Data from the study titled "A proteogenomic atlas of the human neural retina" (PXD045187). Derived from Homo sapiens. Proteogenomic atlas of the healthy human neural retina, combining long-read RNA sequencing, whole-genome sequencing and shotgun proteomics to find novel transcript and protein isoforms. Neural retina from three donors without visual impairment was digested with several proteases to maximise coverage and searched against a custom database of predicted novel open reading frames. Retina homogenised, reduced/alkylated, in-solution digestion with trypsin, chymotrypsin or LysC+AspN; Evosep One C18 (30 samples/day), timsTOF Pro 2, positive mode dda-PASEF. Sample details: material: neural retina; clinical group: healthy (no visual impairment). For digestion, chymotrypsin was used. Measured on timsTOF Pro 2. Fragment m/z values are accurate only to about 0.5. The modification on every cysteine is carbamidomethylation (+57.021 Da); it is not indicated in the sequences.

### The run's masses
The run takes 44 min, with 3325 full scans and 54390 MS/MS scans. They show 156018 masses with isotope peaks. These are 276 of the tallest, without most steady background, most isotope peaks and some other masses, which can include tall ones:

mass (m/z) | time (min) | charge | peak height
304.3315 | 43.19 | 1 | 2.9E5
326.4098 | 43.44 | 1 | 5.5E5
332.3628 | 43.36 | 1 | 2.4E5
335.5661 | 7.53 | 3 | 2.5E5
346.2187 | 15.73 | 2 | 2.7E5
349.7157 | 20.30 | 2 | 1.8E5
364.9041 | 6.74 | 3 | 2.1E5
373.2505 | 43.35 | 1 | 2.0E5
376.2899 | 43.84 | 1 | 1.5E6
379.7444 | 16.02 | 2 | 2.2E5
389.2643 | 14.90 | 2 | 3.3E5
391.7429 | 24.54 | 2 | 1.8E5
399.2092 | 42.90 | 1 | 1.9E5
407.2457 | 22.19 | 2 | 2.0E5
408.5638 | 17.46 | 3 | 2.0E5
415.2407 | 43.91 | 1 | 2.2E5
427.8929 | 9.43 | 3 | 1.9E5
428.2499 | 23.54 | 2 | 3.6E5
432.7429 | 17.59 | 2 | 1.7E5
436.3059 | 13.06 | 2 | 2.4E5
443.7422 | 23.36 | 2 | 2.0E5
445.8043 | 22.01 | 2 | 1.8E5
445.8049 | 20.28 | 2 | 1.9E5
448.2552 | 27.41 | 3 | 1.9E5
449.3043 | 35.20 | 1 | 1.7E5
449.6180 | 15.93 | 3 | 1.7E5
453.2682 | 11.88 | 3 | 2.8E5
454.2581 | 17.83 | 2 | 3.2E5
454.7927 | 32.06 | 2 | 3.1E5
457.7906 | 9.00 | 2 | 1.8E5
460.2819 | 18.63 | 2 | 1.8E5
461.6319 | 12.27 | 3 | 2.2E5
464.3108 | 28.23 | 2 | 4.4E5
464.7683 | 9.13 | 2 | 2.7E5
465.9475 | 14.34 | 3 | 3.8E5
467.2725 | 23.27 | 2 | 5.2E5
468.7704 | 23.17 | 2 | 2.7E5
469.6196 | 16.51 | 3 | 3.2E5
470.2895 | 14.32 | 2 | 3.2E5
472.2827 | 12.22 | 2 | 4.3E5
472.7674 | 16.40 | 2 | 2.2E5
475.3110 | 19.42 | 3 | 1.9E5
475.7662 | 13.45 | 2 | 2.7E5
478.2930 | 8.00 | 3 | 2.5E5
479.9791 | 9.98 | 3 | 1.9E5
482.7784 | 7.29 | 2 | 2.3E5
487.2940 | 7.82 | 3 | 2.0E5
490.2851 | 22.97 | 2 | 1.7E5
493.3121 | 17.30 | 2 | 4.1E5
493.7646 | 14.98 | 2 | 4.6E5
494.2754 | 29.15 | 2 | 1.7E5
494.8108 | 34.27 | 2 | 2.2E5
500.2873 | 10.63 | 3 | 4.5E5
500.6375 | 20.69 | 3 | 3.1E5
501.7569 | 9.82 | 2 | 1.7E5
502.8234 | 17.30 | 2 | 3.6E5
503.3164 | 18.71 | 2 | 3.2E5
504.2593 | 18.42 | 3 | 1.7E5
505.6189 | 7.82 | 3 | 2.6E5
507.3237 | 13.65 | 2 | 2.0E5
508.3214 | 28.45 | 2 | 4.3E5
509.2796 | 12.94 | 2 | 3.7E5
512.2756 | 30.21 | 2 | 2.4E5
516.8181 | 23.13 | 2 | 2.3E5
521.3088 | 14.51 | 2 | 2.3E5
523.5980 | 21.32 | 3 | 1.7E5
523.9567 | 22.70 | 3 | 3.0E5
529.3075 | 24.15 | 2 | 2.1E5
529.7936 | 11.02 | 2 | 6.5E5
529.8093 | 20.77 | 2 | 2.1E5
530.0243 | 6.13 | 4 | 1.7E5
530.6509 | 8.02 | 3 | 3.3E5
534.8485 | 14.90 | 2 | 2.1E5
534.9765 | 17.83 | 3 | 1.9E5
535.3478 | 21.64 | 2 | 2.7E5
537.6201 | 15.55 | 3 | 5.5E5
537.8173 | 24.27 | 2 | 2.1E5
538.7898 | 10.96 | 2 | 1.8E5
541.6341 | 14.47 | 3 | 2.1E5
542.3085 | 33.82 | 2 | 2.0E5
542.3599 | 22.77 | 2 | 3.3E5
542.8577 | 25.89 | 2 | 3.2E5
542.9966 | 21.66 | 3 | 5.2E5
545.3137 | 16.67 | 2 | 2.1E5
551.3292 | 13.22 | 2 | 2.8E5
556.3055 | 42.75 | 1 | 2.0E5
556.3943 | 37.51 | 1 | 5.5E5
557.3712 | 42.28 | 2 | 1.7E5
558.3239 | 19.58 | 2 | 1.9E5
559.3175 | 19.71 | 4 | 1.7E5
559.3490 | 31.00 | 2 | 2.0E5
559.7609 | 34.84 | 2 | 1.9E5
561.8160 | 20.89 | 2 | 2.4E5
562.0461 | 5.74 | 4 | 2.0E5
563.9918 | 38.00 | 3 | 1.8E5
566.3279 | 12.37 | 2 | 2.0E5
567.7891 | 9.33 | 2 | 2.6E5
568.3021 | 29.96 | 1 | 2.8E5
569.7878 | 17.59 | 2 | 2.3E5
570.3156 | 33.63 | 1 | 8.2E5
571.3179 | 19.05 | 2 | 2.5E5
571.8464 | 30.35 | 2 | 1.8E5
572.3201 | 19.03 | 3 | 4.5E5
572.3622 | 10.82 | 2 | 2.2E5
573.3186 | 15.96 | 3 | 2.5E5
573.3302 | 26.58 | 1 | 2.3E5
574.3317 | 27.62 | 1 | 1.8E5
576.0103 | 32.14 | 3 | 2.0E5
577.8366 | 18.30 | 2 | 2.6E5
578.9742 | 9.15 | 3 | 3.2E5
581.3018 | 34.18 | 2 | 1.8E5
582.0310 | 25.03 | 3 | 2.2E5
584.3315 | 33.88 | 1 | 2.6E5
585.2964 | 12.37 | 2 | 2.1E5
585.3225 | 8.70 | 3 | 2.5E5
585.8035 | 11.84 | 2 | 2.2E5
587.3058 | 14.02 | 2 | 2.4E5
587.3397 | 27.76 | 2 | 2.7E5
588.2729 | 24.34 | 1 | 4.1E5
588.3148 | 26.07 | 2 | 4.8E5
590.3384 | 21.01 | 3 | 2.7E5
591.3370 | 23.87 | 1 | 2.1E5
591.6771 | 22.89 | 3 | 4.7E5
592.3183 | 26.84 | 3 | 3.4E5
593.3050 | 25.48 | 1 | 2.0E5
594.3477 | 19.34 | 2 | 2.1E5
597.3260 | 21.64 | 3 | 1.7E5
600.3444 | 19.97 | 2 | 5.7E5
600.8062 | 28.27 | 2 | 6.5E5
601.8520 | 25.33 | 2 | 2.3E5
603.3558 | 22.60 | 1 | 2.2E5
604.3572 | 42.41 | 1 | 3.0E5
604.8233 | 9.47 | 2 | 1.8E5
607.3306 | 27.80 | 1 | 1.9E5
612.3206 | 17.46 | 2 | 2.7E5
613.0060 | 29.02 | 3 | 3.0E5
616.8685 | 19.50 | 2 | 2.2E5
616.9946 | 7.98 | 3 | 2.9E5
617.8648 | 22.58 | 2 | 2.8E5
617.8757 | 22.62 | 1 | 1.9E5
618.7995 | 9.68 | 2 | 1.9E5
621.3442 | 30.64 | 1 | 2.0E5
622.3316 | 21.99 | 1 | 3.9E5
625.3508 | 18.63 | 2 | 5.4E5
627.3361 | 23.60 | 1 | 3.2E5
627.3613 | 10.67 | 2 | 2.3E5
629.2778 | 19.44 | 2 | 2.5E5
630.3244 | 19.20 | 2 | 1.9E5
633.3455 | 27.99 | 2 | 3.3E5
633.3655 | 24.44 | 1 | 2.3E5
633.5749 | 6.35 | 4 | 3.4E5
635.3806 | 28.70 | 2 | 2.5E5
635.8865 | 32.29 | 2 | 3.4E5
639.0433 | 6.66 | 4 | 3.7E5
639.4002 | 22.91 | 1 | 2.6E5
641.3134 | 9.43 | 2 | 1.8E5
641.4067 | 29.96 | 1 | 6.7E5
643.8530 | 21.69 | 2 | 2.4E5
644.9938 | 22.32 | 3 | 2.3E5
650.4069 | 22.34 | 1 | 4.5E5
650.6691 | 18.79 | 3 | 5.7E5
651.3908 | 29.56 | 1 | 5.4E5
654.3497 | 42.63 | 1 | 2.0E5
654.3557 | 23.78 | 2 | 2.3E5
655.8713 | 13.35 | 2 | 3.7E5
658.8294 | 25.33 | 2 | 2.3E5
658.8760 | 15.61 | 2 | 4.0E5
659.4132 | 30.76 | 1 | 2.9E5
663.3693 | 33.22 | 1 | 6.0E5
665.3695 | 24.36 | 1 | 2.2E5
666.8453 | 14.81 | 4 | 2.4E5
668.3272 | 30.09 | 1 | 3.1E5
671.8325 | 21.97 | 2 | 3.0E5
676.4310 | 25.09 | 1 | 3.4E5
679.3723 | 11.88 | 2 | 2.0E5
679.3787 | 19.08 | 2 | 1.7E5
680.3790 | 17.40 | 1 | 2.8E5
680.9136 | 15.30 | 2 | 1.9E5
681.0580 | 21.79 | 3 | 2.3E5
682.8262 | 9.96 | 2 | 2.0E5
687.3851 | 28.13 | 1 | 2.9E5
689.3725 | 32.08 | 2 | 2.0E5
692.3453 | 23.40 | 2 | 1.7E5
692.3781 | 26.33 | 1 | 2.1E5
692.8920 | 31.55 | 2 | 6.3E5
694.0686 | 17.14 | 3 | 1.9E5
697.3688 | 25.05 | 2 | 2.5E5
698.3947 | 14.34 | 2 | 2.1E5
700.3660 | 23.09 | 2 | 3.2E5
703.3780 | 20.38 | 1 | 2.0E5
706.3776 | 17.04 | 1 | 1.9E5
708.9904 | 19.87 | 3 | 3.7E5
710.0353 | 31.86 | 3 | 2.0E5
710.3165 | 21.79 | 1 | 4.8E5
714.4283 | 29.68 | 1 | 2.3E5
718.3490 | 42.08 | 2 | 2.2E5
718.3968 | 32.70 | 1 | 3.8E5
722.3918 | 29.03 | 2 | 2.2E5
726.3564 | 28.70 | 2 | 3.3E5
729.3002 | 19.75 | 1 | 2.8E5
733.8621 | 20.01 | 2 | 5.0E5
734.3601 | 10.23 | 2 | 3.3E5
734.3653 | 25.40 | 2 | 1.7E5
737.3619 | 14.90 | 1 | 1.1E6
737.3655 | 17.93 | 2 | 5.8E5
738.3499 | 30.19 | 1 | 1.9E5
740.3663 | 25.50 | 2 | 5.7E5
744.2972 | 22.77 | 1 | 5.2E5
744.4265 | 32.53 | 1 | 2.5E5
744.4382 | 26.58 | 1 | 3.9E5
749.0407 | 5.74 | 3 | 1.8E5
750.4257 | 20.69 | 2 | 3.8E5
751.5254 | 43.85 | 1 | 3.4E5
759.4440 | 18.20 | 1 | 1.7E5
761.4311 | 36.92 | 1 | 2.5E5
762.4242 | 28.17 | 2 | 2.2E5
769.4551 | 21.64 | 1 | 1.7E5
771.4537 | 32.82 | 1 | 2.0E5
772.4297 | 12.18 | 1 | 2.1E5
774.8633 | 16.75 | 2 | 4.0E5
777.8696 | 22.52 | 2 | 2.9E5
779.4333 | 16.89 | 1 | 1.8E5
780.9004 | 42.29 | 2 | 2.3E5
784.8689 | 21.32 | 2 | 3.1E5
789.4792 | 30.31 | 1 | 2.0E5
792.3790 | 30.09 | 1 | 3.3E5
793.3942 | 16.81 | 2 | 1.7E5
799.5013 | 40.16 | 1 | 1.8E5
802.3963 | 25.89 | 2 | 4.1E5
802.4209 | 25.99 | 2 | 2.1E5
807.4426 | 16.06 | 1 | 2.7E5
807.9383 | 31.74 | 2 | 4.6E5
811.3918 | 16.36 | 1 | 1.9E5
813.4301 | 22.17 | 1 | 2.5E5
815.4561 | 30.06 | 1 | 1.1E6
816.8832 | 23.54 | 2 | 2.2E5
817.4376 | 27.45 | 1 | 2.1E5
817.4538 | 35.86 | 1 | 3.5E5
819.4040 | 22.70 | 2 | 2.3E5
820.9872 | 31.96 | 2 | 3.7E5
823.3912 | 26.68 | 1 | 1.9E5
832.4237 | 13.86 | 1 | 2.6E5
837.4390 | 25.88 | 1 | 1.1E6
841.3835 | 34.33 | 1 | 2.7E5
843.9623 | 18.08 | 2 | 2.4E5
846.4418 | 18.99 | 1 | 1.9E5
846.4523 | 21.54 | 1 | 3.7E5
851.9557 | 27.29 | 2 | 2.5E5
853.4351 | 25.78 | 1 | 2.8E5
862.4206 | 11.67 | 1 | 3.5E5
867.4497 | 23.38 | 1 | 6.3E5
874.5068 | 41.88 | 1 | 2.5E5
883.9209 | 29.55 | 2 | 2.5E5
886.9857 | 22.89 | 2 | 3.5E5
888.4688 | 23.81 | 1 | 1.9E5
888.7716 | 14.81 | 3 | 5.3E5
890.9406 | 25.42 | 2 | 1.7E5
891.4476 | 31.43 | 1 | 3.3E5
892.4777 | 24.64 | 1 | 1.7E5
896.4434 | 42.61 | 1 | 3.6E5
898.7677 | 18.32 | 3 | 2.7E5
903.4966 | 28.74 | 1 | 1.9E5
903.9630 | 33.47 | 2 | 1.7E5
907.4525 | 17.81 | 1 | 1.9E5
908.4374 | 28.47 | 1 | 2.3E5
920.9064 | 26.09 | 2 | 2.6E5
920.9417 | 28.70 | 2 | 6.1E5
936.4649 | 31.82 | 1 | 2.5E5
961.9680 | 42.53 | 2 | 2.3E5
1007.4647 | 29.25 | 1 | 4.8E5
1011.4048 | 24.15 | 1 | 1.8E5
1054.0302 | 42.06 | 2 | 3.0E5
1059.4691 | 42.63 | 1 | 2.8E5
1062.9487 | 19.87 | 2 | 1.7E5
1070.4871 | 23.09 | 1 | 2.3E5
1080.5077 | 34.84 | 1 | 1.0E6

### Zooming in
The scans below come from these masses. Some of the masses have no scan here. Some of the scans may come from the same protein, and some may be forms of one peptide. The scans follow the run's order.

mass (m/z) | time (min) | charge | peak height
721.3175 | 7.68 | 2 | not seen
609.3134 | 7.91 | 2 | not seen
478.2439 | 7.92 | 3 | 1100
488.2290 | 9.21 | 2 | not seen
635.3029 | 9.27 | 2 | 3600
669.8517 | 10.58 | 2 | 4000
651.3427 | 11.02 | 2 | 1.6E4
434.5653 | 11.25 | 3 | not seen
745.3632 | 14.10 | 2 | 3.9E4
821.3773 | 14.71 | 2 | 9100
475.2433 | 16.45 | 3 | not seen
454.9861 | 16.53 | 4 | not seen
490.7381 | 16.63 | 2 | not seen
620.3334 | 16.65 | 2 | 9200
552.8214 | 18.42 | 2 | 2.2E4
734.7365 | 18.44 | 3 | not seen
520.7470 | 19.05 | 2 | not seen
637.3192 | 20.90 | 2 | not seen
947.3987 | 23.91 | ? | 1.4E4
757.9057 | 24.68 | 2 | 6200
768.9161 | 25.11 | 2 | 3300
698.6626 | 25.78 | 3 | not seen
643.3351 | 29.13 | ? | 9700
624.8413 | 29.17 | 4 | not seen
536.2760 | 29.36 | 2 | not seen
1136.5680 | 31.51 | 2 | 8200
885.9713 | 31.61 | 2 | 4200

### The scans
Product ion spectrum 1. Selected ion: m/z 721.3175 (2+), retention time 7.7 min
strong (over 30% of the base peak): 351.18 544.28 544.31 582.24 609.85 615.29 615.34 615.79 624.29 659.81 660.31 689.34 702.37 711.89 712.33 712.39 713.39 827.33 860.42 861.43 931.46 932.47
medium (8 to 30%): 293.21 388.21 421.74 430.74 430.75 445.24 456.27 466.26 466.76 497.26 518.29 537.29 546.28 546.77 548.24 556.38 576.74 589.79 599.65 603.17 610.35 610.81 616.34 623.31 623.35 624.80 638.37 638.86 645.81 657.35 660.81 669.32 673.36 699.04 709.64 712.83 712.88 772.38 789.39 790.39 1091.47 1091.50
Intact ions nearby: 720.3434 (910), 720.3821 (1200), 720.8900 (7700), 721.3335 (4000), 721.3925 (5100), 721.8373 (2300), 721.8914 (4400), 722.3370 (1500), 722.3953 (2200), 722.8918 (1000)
Peak assignments: y4 351.18 | y6 582.24 | y9 827.33 | b4 445.24 | b5 544.31 | b6 615.29 | b7 702.37 | b8 789.39 | b9 860.42 | b10 931.46 | b11 1091.47 | b8-NH3 772.38 | p-H2O^2 712.33 | b9 M+1 861.43 | b10 M+1 932.47
Peptide: SRSNVASSAACSSAS (prob. 0.99)
From: Alpha-internexin (INA, Q16352)

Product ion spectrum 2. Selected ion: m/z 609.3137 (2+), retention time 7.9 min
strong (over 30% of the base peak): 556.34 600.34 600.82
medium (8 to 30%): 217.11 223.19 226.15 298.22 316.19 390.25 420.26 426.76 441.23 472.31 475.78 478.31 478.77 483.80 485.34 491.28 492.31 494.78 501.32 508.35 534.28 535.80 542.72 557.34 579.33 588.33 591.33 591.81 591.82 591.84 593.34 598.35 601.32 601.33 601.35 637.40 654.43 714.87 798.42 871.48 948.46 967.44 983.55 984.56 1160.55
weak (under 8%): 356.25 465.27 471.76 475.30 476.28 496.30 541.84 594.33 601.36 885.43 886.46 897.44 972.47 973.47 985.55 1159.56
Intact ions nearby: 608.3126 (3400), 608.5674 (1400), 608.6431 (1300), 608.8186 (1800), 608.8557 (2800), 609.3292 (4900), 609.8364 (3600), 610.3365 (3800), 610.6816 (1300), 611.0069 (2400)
Peak assignments: y4 420.26 | y5 491.28 | b3 356.25 | b5 598.35 | b7 798.42 | b8 885.43 | y3-NH3 316.19 | y9-NH3 973.47 | a4 441.23 | p-H2O^2 600.34
Peptide: RAQLEEASSAR (prob. 0.99)
From: Alpha-internexin (INA, Q16352)

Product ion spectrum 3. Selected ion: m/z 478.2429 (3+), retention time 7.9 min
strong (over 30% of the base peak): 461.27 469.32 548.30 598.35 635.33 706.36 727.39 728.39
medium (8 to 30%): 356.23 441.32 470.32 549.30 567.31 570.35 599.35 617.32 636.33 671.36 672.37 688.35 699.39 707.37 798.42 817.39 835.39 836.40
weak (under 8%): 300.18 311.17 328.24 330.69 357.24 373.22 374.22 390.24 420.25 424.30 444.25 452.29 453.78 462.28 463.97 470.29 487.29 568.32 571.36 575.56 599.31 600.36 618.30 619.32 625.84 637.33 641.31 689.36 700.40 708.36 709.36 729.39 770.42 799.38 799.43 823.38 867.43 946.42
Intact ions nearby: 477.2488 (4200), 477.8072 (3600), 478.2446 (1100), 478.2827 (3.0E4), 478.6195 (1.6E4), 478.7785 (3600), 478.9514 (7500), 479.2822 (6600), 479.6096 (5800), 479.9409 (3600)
Relative to scan 2, the neutral mass is about 215.09 Da heavier. The peaks in common include that scan's b3, b5 and b7. Shifted by that mass: scan 2's y4 to 635.33 (y6 here), y5 to 706.36 (y7 here).
Peak assignments: y3 390.24 | y4 461.27 | y5 548.30 | y6 635.33 | y7 706.36 | y8 835.39 | b3 356.23 | b4 469.32 | b5 598.35 | b6 727.39 | b7 798.42 | y3-NH3 373.22 | y4-NH3 444.25 | y6-H2O 617.32 | y7-H2O 688.35 | y8-H2O 817.39 | b4-NH3 452.29 | b8-H2O 867.43 | a3 328.24 | a4 441.32 | a5 570.35 | b3 M+1 357.24 | y4 M+1 462.28 | b4 M+1 470.29 | y5 M+1 549.30 | b5 M+1 599.31 | y6 M+1 636.33 | y7 M+1 707.37 | b6 M+1 728.39 | b7 M+1 799.38 | y8 M+1 836.40
Peptide: RAQLEEASSARSQ (prob. 0.99)
From: Alpha-internexin (INA, Q16352)

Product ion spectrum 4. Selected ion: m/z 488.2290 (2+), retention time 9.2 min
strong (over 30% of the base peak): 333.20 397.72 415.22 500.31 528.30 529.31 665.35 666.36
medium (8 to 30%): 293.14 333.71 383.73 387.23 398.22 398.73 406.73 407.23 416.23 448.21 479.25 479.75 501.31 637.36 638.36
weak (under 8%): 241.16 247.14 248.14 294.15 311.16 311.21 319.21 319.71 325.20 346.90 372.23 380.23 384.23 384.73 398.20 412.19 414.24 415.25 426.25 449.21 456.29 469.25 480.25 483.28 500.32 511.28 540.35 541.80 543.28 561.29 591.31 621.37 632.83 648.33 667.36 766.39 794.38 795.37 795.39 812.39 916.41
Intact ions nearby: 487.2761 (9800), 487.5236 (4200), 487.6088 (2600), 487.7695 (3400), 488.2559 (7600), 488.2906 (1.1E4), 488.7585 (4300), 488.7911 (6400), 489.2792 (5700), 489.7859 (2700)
Peak assignments: y2 311.16 | y3 448.21 | y4 561.29 | b3 415.22 | b4 528.30 | b5 665.35 | b5^2 333.20 | b6 794.38 | b6^2 397.72 | y2-H2O 293.14 | y4-H2O 543.28 | b3-NH3 398.22 | b4-NH3 511.28 | b5-NH3 648.33 | a3 387.23 | a5 637.36 | p-H2O^2 479.25 | b4 M+1 529.31
Peptide: REEIHEY (prob. 0.98)
From: Alpha-internexin (INA, Q16352)

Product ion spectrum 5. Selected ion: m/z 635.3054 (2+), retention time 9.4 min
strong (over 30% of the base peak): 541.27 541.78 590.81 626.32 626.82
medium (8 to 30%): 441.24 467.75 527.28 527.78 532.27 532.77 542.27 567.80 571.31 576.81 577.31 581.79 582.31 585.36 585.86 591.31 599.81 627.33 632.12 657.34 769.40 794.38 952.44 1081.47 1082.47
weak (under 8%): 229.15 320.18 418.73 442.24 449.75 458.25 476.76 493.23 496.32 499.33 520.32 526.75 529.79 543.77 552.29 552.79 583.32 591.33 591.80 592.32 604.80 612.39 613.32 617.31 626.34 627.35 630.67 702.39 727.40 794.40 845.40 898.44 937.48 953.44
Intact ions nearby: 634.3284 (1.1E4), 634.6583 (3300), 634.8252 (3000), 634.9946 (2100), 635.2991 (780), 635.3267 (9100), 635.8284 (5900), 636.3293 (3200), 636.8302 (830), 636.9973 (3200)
Peak assignments: y6 613.32 | y7 769.40 | y8 898.44 | y8^2 449.75 | b5 657.34 | b6 794.38 | b8 952.44 | b9 1081.47 | b9^2 541.27 | b10^2 590.81 | y5-H2O 458.25 | p-H2O^2 626.32 | b8 M+1 953.44 | b9 M+1 1082.47
Peptide: ELEERHSAEVA (prob. 0.99)
From: Alpha-internexin (INA, Q16352)

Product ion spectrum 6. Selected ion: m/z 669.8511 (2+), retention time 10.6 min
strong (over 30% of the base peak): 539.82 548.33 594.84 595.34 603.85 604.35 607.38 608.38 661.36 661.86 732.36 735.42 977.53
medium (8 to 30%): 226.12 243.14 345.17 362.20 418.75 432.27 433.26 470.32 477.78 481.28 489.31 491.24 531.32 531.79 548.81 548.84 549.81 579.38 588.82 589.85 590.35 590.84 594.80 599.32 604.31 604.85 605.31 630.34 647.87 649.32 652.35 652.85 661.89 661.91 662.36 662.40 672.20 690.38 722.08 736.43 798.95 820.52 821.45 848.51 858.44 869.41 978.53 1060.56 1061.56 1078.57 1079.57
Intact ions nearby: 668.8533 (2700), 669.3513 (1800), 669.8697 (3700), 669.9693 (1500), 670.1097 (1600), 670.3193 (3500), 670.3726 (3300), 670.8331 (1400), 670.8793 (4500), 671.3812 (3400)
Peak assignments: y3 362.20 | y4 491.24 | y5 604.35 | y6 732.36 | y7 869.41 | y9^2 548.81 | b2 243.14 | b4 470.32 | b5 607.38 | b6 735.42 | b7 848.51 | b8 977.53 | b9 1078.57 | b10^2 603.85 | y3-NH3 345.17 | b5-NH3 590.35 | b9-H2O 1060.56 | b9-NH3 1061.56 | a5 579.38 | a7 820.52 | b9^2 or y9-H2O^2 539.82 | b5 M+1 608.38 | b6 M+1 736.43 | b8 M+1 978.53
Peptide: IEKVHQLETQN (prob. 0.99)
From: Alpha-internexin (INA, Q16352)

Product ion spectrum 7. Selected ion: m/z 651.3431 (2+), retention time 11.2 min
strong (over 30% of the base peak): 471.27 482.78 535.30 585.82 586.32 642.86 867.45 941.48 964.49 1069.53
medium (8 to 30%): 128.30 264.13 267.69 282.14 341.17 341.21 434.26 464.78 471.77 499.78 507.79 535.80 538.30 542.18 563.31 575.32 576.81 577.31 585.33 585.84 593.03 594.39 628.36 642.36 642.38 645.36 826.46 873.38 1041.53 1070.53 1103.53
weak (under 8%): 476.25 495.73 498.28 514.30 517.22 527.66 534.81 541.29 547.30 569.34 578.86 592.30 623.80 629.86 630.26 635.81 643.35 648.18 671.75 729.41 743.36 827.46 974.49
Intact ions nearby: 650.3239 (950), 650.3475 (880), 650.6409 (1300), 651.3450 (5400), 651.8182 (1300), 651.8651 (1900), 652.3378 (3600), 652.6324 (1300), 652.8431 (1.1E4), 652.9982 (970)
Peak assignments: y5 476.25 | y6 575.32 | y9 974.49 | b7 826.46 | b8 941.48 | b8^2 471.27 | b9^2 499.78 | b10 1069.53 | b10^2 535.30 | b11^2 585.82 | b5-H2O 594.39 | a10 1041.53 | p-H2O^2 642.36 | b10 M+1 1070.53
Peptide: KAQQRDVDGATL (prob. 0.99)
From: Alpha-internexin (INA, Q16352)

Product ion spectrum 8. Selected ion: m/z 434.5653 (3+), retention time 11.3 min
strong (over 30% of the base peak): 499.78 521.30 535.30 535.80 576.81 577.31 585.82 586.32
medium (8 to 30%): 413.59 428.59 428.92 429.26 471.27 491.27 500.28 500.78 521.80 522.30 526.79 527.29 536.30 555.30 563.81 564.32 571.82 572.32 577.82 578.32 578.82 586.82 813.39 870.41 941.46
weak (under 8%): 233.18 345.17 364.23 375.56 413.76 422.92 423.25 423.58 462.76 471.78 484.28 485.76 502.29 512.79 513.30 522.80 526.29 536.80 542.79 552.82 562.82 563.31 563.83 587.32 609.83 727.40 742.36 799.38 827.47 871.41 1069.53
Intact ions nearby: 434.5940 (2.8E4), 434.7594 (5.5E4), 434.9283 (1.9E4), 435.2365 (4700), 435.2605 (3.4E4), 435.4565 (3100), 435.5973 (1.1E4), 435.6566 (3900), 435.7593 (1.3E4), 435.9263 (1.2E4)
The same neutral mass as scan 7, in a different charge state and at about the same time. The peaks in common include that scan's b8, b8^2, b9^2, b10, b10^2 and b11^2.
Peak assignments: y2 233.18 | b6 727.40 | b6^2 364.23 | b7^2 413.59 | b8 941.46 | b8^2 471.27 | b9^2 499.78 | b10 1069.53 | b10^2 535.30 | b11^2 585.82 | b11-H2O^2 576.81 | p-H2O^3 428.59
Peptide: KAQQRDVDGATL (prob. 0.99)
From: Alpha-internexin (INA, Q16352)

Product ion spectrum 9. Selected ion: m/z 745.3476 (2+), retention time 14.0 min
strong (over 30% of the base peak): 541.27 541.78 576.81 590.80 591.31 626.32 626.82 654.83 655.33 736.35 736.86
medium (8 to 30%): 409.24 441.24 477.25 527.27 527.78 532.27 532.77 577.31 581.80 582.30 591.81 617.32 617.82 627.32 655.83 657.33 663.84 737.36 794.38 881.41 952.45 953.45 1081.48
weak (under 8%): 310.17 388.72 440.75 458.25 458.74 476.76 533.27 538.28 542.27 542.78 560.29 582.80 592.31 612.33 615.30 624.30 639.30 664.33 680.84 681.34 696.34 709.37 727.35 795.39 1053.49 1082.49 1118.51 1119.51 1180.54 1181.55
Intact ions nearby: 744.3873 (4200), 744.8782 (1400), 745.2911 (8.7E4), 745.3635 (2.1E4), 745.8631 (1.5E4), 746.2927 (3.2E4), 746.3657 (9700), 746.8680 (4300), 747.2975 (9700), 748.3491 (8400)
Compared with scan 5, the neutral mass is about 220.08 Da heavier. Recurring here: that scan's b5, b6, b8, b9, b9^2 and b10^2. Moved by the same mass: that scan's y8 to 1118.51 (y10 here).
Peak assignments: y3 310.17 | y4 409.24 | y5 538.28 | y7 696.34 | y10 1118.51 | y11^2 624.30 | y12^2 680.84 | b5 657.33 | b6 794.38 | b7 881.41 | b7^2 441.24 | b8 952.45 | b9 1081.48 | b9^2 541.27 | b10 1180.54 | b10^2 590.80 | b11^2 626.32 | b12^2 654.83 | b5-H2O 639.30 | a9 1053.49 | p-H2O^2 736.35 | b6 M+1 795.39 | b9 M+1 1082.49
Peptide: ELEERHSAEVAGY (prob. 0.99)
From: Alpha-internexin (INA, Q16352)

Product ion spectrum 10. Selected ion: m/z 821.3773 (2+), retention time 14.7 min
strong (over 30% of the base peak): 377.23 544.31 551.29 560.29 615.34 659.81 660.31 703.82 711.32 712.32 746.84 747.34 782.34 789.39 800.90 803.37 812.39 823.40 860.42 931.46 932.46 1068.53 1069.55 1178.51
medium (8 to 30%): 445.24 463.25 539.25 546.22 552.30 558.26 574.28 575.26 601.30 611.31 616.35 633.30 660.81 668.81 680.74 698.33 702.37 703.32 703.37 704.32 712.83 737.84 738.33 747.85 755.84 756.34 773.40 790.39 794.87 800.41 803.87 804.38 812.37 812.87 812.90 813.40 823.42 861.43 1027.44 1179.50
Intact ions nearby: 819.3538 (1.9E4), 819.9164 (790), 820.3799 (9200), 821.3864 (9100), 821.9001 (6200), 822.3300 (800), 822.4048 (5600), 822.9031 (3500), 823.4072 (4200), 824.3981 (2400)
Against scan 1, this peptide measures about 200.12 Da heavier. The peaks in common include scan 1's b4, b5, b6, b7, b8, b9 and b10. Shifted by that mass: that scan's y4 to 551.29 (y6 here), y6 to 782.34 (y8 here), y9 to 1027.44 (y11 here).
Peak assignments: y4 377.23 | y6 551.29 | y7 711.32 | y8 782.34 | y11 1027.44 | b4 445.24 | b5 544.31 | b6 615.34 | b7 702.37 | b8 789.39 | b9 860.42 | b10 931.46 | b12 1178.51 | b15^2 712.32 | p-H2O^2 812.39 | y6 M+1 552.30 | b6 M+1 616.35 | b8 M+1 790.39 | b9 M+1 861.43 | b10 M+1 932.46
Peptide: SRSNVASSAACSSASSL (prob. 0.99)
From: Alpha-internexin (INA, Q16352)

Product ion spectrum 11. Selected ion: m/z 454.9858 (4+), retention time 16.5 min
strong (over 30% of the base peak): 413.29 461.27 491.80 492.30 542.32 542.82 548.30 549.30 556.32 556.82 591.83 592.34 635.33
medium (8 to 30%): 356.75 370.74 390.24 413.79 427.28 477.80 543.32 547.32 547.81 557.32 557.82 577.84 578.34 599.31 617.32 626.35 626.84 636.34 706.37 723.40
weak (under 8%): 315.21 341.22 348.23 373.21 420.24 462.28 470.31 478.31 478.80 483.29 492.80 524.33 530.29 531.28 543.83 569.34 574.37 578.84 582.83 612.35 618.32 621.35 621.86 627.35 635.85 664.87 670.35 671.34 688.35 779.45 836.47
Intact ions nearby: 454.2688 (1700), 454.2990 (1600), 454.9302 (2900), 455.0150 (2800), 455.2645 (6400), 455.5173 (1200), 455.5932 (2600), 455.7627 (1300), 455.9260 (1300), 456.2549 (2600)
Against scan 3, the neutral mass is about 384.21 Da heavier. The peaks in common include that scan's y3, y4, y5, y6 and y7.
Peak assignments: y3 390.24 | y4 461.27 | y5 548.30 | y6 635.33 | y7 706.37 | b5 612.35 | b6^2 370.74 | b7^2 427.28 | b8^2 491.80 | b9^2 556.32 | b10^2 591.83 | y3-NH3 373.21 | y6-H2O 617.32 | y7-H2O 688.35 | b4-NH3 524.33 | b6-NH3 723.40 | b9-H2O^2 547.32 | b11-H2O^2 626.35 | y4 M+1 462.28
Peptide: RDLRAQLEEASSARSQ (prob. 0.99)
From: Alpha-internexin (INA, Q16352)

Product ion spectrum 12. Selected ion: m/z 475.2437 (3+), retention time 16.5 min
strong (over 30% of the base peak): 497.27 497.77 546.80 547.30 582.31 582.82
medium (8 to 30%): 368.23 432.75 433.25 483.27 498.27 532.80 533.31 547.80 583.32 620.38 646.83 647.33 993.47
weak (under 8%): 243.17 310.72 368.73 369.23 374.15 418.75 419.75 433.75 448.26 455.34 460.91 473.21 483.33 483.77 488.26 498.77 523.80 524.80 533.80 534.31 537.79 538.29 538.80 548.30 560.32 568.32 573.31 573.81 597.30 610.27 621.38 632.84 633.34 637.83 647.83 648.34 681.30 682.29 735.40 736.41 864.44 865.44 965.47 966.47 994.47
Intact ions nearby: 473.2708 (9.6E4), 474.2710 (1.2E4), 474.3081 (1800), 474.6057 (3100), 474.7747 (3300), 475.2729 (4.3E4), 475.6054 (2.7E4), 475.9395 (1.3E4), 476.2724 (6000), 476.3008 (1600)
Peak assignments: y5 560.32 | b4 483.27 | b5 620.38 | b6 735.40 | b6^2 368.23 | b7 864.44 | b7^2 432.75 | b8 993.47 | b8^2 497.27 | b9^2 546.80 | b10^2 582.31 | b11^2 646.83 | y2-H2O 243.17 | b8-H2O^2 488.26 | b9-H2O^2 537.79 | b10-H2O^2 573.31 | b11-H2O^2 637.83 | a4 455.34 | b5 M+1 621.38 | b6 M+1 736.41 | b7 M+1 865.44 | b8 M+1 994.47
Peptide: VRQVHDEEVAEL (prob. 0.99)
From: Alpha-internexin (INA, Q16352)

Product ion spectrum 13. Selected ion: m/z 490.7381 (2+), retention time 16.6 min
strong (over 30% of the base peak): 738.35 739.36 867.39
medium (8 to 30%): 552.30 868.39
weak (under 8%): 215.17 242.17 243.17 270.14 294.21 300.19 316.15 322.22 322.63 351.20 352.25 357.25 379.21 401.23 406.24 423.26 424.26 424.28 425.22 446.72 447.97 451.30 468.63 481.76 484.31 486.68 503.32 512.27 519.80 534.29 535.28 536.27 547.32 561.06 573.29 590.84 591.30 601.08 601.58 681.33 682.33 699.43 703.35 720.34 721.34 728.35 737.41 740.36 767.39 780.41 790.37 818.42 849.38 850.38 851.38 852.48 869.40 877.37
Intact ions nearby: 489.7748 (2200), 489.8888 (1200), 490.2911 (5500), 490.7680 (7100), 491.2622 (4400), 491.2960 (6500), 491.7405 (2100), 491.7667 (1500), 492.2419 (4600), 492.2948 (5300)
Peak assignments: y3 423.26 | y4 552.30 | y5 681.33 | y6 738.35 | y7 867.39 | b2 243.17 | b3 300.19 | y4-H2O 534.29 | y6-H2O 720.34 | y6-NH3 721.34 | y7-H2O 849.38 | a2 215.17 | p-H2O^2 481.76 | y3 M+1 424.26 | y5 M+1 682.33 | y6 M+1 739.36 | y7 M+1 868.39
Peptide: LEGEETRF (prob. 0.99)
From: Alpha-internexin (INA, Q16352) (or a close relative)

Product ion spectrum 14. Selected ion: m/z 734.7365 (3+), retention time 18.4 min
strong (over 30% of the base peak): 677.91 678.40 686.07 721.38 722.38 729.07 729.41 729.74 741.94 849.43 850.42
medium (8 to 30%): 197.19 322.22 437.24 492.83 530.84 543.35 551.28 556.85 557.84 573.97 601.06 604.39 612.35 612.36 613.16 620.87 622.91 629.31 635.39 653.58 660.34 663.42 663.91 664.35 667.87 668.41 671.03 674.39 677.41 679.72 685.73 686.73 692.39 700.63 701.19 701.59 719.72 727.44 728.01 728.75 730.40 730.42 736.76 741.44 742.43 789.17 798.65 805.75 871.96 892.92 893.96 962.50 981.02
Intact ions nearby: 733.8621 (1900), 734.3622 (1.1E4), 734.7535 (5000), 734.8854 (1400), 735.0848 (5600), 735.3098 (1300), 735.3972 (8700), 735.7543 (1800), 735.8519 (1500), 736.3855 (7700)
Peak assignments: y2 322.22 | y3 437.24 | y4 551.28 | y5 664.35 | y6 721.38 | y7 849.43 | y8 962.50 | y11^2 674.39 | y16^2 981.02 | b9^2 556.85 | b10^2 620.87 | b11^2 677.41 | b12^2 741.44 | b11-H2O^2 668.41 | p-H2O^3 729.07 | y6 M+1 722.38
Peptide: KIIRTNEKEQLQGLNDRF (prob. 0.99)
From: Alpha-internexin (INA, Q16352)

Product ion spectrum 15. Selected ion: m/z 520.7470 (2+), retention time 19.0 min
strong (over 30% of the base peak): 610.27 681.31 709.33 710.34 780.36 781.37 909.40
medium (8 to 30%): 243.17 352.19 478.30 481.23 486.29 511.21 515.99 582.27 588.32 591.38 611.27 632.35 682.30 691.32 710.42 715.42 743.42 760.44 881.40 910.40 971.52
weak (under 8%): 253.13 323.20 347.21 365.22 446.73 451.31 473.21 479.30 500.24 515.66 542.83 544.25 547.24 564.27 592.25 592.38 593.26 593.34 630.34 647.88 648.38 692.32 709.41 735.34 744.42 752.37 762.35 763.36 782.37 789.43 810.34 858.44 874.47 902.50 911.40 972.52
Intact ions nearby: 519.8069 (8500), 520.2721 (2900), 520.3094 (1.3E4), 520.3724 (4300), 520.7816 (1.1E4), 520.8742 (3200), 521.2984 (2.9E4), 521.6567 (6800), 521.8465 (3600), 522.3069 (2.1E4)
Relative to scan 12, the neutral mass is about 383.23 Da lighter. Moved by the same mass: scan 12's b6 to 352.19 (b3 here), b7 to 481.23 (b4 here), b8 to 610.27 (b5 here).
Peak assignments: b3 352.19 | b4 481.23 | b5 610.27 | b6 709.33 | b7 780.36 | b8 909.40 | y2-H2O 243.17 | b6-H2O 691.32 | b7-H2O 762.35 | a5 582.27 | a7 752.37 | a8 881.40 | b5 M+1 611.27 | b7 M+1 781.37 | b8 M+1 910.40
Peptide: VHDEEVAEL (prob. 0.99)
From: Alpha-internexin (INA, Q16352)

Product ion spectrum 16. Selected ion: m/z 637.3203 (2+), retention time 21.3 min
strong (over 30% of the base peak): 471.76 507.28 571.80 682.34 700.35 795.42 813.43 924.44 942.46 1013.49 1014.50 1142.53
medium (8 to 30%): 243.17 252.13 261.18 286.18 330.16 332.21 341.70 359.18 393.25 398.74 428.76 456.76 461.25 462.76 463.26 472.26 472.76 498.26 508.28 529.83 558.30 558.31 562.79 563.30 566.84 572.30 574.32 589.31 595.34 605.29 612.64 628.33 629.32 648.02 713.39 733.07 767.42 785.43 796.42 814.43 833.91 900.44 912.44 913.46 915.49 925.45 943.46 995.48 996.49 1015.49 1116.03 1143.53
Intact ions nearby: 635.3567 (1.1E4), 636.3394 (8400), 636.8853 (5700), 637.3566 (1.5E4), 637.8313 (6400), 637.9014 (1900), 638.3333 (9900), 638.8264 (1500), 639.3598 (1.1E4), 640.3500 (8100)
Peak assignments: y2 261.18 | y3 332.21 | y4 461.25 | y5 574.32 | y8 915.49 | b3 359.18 | b5 629.32 | b6 700.35 | b7 813.43 | b8 942.46 | b8^2 471.76 | b9 1013.49 | b9^2 507.28 | b10 1142.53 | b10^2 571.80 | y2-H2O 243.17 | b6-H2O 682.34 | b7-H2O 795.42 | b8-H2O 924.44 | b9-H2O 995.48 | a7 785.43 | p-H2O^2 628.33 | b7 M+1 814.43 | b8 M+1 943.46 | b9 M+1 1014.50 | b10 M+1 1143.53
Peptide: ETQNRALEAEL (prob. 0.99)
From: Alpha-internexin (INA, Q16352)

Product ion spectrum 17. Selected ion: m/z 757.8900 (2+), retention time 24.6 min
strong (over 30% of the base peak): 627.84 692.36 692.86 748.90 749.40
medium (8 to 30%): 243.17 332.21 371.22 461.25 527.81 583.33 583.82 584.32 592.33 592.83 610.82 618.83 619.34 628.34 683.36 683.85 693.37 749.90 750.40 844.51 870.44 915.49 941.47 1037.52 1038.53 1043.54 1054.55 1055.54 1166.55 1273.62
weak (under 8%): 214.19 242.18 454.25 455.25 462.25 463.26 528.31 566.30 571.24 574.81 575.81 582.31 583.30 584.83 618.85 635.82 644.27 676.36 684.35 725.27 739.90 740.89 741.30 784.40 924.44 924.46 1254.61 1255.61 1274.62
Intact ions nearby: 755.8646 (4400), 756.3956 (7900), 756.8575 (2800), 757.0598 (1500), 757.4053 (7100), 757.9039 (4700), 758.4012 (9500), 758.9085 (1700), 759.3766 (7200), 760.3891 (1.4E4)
Relative to scan 16, the neutral mass is about 241.14 Da heavier. Shared peaks include scan 16's y3, y4 and y8. Shifted by that mass, divided by the ion's charge: that scan's b5 to 870.44 (b7 here), b6 to 941.47 (b8 here), b7 to 1054.55 (b9 here), b8^2 to 592.33 (b10^2 here), b9 to 1254.61 (b11 here).
Peak assignments: y3 332.21 | y4 461.25 | y8 915.49 | y9 1043.54 | y11 1273.62 | b2 242.18 | b3 371.22 | b7 870.44 | b8 941.47 | b9 1054.55 | b9^2 527.81 | b10^2 592.33 | b11 1254.61 | b11^2 627.84 | b12^2 692.36 | y2-H2O 243.17 | y7-NH3 784.40 | y11-H2O 1255.61 | b4-H2O 454.25 | b4-NH3 455.25 | b5-H2O 582.31 | b5-NH3 583.33 | b8-NH3 924.44 | b9-NH3 1037.52 | b10-NH3 1166.55 | a2 214.19 | p-H2O^2 748.90 | b9-NH3 M+1 1038.53 | b9 M+1 1055.54 | y11 M+1 1274.62
Peptide: QLETQNRALEAEL (prob. 0.99)
From: Alpha-internexin (INA, Q16352)

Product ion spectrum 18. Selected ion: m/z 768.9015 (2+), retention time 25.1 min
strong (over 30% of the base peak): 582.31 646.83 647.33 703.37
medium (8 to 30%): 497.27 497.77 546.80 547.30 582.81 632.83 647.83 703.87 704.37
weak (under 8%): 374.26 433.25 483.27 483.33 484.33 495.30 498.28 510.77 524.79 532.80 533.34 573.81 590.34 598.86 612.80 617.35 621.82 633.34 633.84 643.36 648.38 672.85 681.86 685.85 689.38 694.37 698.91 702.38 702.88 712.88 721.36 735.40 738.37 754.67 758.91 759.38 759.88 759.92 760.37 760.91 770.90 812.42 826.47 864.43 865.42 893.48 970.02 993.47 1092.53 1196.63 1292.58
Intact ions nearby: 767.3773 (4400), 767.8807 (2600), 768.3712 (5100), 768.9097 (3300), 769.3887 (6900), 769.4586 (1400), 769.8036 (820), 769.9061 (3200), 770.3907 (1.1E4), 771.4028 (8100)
Against scan 12, the neutral mass is about 113.08 Da heavier. Shared peaks include that scan's b4, b6, b7, b8, b8^2, b9^2, b10^2 and b11^2.
Peak assignments: y3 374.26 | b4 483.27 | b6 735.40 | b7 864.43 | b8 993.47 | b8^2 497.27 | b9 1092.53 | b9^2 546.80 | b10^2 582.31 | b11 1292.58 | b11^2 646.83 | b12^2 703.37
Peptide: VRQVHDEEVAELL (prob. 0.99)
From: Alpha-internexin (INA, Q16352)

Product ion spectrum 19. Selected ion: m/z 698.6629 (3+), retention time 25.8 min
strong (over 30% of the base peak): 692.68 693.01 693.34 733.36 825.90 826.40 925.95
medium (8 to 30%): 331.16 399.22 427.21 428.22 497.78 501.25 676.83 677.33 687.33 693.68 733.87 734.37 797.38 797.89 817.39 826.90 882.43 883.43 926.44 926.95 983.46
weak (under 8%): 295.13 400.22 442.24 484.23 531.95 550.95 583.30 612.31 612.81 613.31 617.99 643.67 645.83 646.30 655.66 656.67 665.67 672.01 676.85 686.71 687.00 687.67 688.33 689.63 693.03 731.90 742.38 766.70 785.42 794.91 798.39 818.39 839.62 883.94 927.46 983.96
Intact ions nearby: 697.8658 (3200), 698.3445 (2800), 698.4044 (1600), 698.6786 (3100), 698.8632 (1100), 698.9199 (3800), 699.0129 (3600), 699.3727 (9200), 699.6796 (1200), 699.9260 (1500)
Peak assignments: y2 295.13 | y8^2 497.78 | y12^2 733.36 | y13^2 797.38 | y14^2 825.90 | y15^2 882.43 | y16^2 925.95 | y17^2 983.46 | b3 331.16 | b5 501.25 | b4-NH3 427.21 | p-H2O^3 692.68
Peptide: QDSIGQLENDLRNTKSEM[+15.9949] (prob. 0.99)
From: Alpha-internexin (INA, Q16352)

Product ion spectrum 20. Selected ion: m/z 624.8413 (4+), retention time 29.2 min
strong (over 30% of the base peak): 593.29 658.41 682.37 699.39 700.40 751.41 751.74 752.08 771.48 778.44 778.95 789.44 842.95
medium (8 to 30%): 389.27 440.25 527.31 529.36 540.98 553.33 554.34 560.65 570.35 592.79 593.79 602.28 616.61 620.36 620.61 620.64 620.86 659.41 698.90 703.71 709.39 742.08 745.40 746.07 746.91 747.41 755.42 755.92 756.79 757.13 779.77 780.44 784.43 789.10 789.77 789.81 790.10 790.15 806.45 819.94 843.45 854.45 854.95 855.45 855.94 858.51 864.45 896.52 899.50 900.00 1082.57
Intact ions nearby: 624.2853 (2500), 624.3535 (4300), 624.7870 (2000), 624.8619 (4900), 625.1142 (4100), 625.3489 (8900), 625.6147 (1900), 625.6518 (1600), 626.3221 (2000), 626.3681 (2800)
Peak assignments: y4 529.36 | y5 658.41 | y6 771.48 | y7 858.51 | y14^2 778.44 | y15^2 842.95 | y16^2 899.50 | b5 570.35 | b6 699.39 | b14^2 755.42 | b15^2 819.94 | b20^3 751.74 | b21^3 789.44 | b4-NH3 440.25 | b5-NH3 553.33 | b6-NH3 682.37 | p-H2O^4 620.64 | y5 M+1 659.41 | b6 M+1 700.40
Peptide: QARTIEIEGLRGANESLERQIL (prob. 0.99)
From: Alpha-internexin (INA, Q16352)

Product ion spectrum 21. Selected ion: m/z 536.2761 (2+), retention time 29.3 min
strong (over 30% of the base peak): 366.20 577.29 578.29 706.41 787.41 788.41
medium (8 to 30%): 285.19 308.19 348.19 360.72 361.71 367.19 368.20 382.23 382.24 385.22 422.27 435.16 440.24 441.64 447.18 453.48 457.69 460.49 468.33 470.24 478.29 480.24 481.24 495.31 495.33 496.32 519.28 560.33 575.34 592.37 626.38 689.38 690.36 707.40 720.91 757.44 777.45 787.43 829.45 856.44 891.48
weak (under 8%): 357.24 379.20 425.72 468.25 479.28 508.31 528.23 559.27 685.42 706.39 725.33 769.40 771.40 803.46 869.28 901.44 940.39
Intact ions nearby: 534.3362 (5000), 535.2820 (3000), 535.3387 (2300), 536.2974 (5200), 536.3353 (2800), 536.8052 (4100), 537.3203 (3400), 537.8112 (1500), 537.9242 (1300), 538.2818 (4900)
Peak assignments: y3 366.20 | y4 480.24 | y5 577.29 | y6 690.36 | y7 787.41 | y8 901.44 | b3 285.19 | b4 382.24 | b5 495.33 | b6 592.37 | b7 706.41 | b8 803.46 | y3-H2O 348.19 | y5-H2O 559.27 | y7-H2O 769.40 | b5-NH3 478.29 | b6-NH3 575.34 | b7-NH3 689.38 | y3 M+1 367.19 | y5 M+1 578.29 | b7 M+1 707.40
Peptide: GLNPLPNPSY (prob. 0.99)
From: Alpha-internexin (INA, Q16352)

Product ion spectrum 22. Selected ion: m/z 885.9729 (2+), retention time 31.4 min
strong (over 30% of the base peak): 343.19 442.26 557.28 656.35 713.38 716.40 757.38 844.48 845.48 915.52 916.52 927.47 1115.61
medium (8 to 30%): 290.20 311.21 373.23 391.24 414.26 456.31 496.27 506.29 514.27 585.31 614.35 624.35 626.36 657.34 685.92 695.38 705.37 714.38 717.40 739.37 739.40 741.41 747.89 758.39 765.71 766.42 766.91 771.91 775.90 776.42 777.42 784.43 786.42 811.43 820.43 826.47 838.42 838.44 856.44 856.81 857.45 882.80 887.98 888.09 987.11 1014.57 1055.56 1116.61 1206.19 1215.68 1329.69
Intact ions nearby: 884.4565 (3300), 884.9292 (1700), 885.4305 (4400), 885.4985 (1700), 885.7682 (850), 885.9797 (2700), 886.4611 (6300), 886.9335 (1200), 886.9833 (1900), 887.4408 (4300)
Peak assignments: y3 290.20 | y4 391.24 | y7 716.40 | y8 844.48 | y9 915.52 | y10 1014.57 | y11 1115.61 | y13 1329.69 | b4 343.19 | b5 442.26 | b6 557.28 | b7 656.35 | b8 757.38 | b9 856.44 | b10 927.47 | b11 1055.56 | y4-H2O 373.23 | y8-H2O 826.47 | b8-H2O 739.37 | b9-H2O 838.44 | a5 414.26 | b7 M+1 657.34 | y7 M+1 717.40 | b8 M+1 758.39 | y8 M+1 845.48 | y9 M+1 916.52 | y11 M+1 1116.61
Peptide: AAAEVDVTVAKPDLTSAL (prob. 0.99)
From: Alpha-internexin (INA, Q16352)

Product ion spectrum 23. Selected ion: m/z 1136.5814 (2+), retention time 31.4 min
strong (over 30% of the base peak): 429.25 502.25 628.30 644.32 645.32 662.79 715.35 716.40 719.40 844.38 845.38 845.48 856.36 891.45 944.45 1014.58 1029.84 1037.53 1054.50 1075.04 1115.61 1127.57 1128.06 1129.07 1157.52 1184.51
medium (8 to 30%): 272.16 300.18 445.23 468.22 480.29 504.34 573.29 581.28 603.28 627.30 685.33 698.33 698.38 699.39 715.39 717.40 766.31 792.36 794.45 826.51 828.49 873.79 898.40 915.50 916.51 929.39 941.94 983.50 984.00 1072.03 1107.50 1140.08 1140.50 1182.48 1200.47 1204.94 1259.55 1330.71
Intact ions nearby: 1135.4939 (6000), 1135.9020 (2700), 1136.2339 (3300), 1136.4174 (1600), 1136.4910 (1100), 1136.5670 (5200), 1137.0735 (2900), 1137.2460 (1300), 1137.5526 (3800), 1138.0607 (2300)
Compared with scan 22, the neutral mass is about 501.22 Da heavier. Shared peaks include that scan's y7, y9, y10 and y11. Moved by the same mass: that scan's b7 to 1157.52 (b12 here).
Peak assignments: y5 504.34 | y7 716.40 | y9 915.50 | y10 1014.58 | y11 1115.61 | y21^2 1037.53 | b5 502.25 | b6 573.29 | b7 644.32 | b8 715.35 | b12 1157.52 | y3-H2O 272.16 | y9-NH3 898.40 | b7-NH3 627.30 | b12-NH3 1140.50 | b8-NH3 or y7-H2O 698.33 | y8-H2O or b9-H2O 826.51 | b9 or y8 844.38 | p-H2O^2 1127.57 | y7 M+1 717.40
Peptide: QASSQAAAEVDVTVAKPDLTSAL (prob. 0.99)
From: Alpha-internexin (INA, Q16352)

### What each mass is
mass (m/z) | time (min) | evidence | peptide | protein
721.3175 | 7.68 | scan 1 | SRSNVASSAACSSAS | INA
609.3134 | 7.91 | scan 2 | RAQLEEASSAR | INA
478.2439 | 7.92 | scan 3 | RAQLEEASSARSQ | INA
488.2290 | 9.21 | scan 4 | REEIHEY | INA
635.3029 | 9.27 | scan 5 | ELEERHSAEVA | INA
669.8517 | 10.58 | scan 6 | IEKVHQLETQN | INA
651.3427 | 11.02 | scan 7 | KAQQRDVDGATL | INA
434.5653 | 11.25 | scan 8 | KAQQRDVDGATL | INA
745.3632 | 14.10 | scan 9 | ELEERHSAEVAGY | INA
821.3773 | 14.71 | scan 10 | SRSNVASSAACSSASSL | INA
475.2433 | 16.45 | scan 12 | VRQVHDEEVAEL | INA
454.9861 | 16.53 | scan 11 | RDLRAQLEEASSARSQ | INA
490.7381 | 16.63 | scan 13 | LEGEETRF | INA (or a close relative)
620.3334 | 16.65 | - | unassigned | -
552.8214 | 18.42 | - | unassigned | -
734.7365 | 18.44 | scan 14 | KIIRTNEKEQLQGLNDRF | INA
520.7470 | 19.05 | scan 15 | VHDEEVAEL | INA
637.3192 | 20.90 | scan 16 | ETQNRALEAEL | INA
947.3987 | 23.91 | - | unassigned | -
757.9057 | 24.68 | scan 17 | QLETQNRALEAEL | INA
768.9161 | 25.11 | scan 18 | VRQVHDEEVAELL | INA
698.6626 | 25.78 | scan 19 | QDSIGQLENDLRNTKSEM[+15.9949] | INA
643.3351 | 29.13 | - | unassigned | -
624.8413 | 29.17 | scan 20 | QARTIEIEGLRGANESLERQIL | INA
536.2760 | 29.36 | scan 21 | GLNPLPNPSY | INA
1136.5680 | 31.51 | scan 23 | QASSQAAAEVDVTVAKPDLTSAL | INA
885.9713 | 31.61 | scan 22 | AAAEVDVTVAKPDLTSAL | INA

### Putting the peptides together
- Scans 1, 2, 3, 4, 5, 6, 7, 8, 9, 10, 11, 12, 13, 14, 15, 16, 17, 18, 19, 20, 21, 22 and 23: 22 peptides of Alpha-internexin (INA, Q16352). These scans cover residues 44-60, 88-105, 109-126, 148-163, 197-208, 227-239, 243-265, 309-315, 320-372, 400-407 and 416-425 of its 499 residues. 1 of the peptides could also come from a close relative.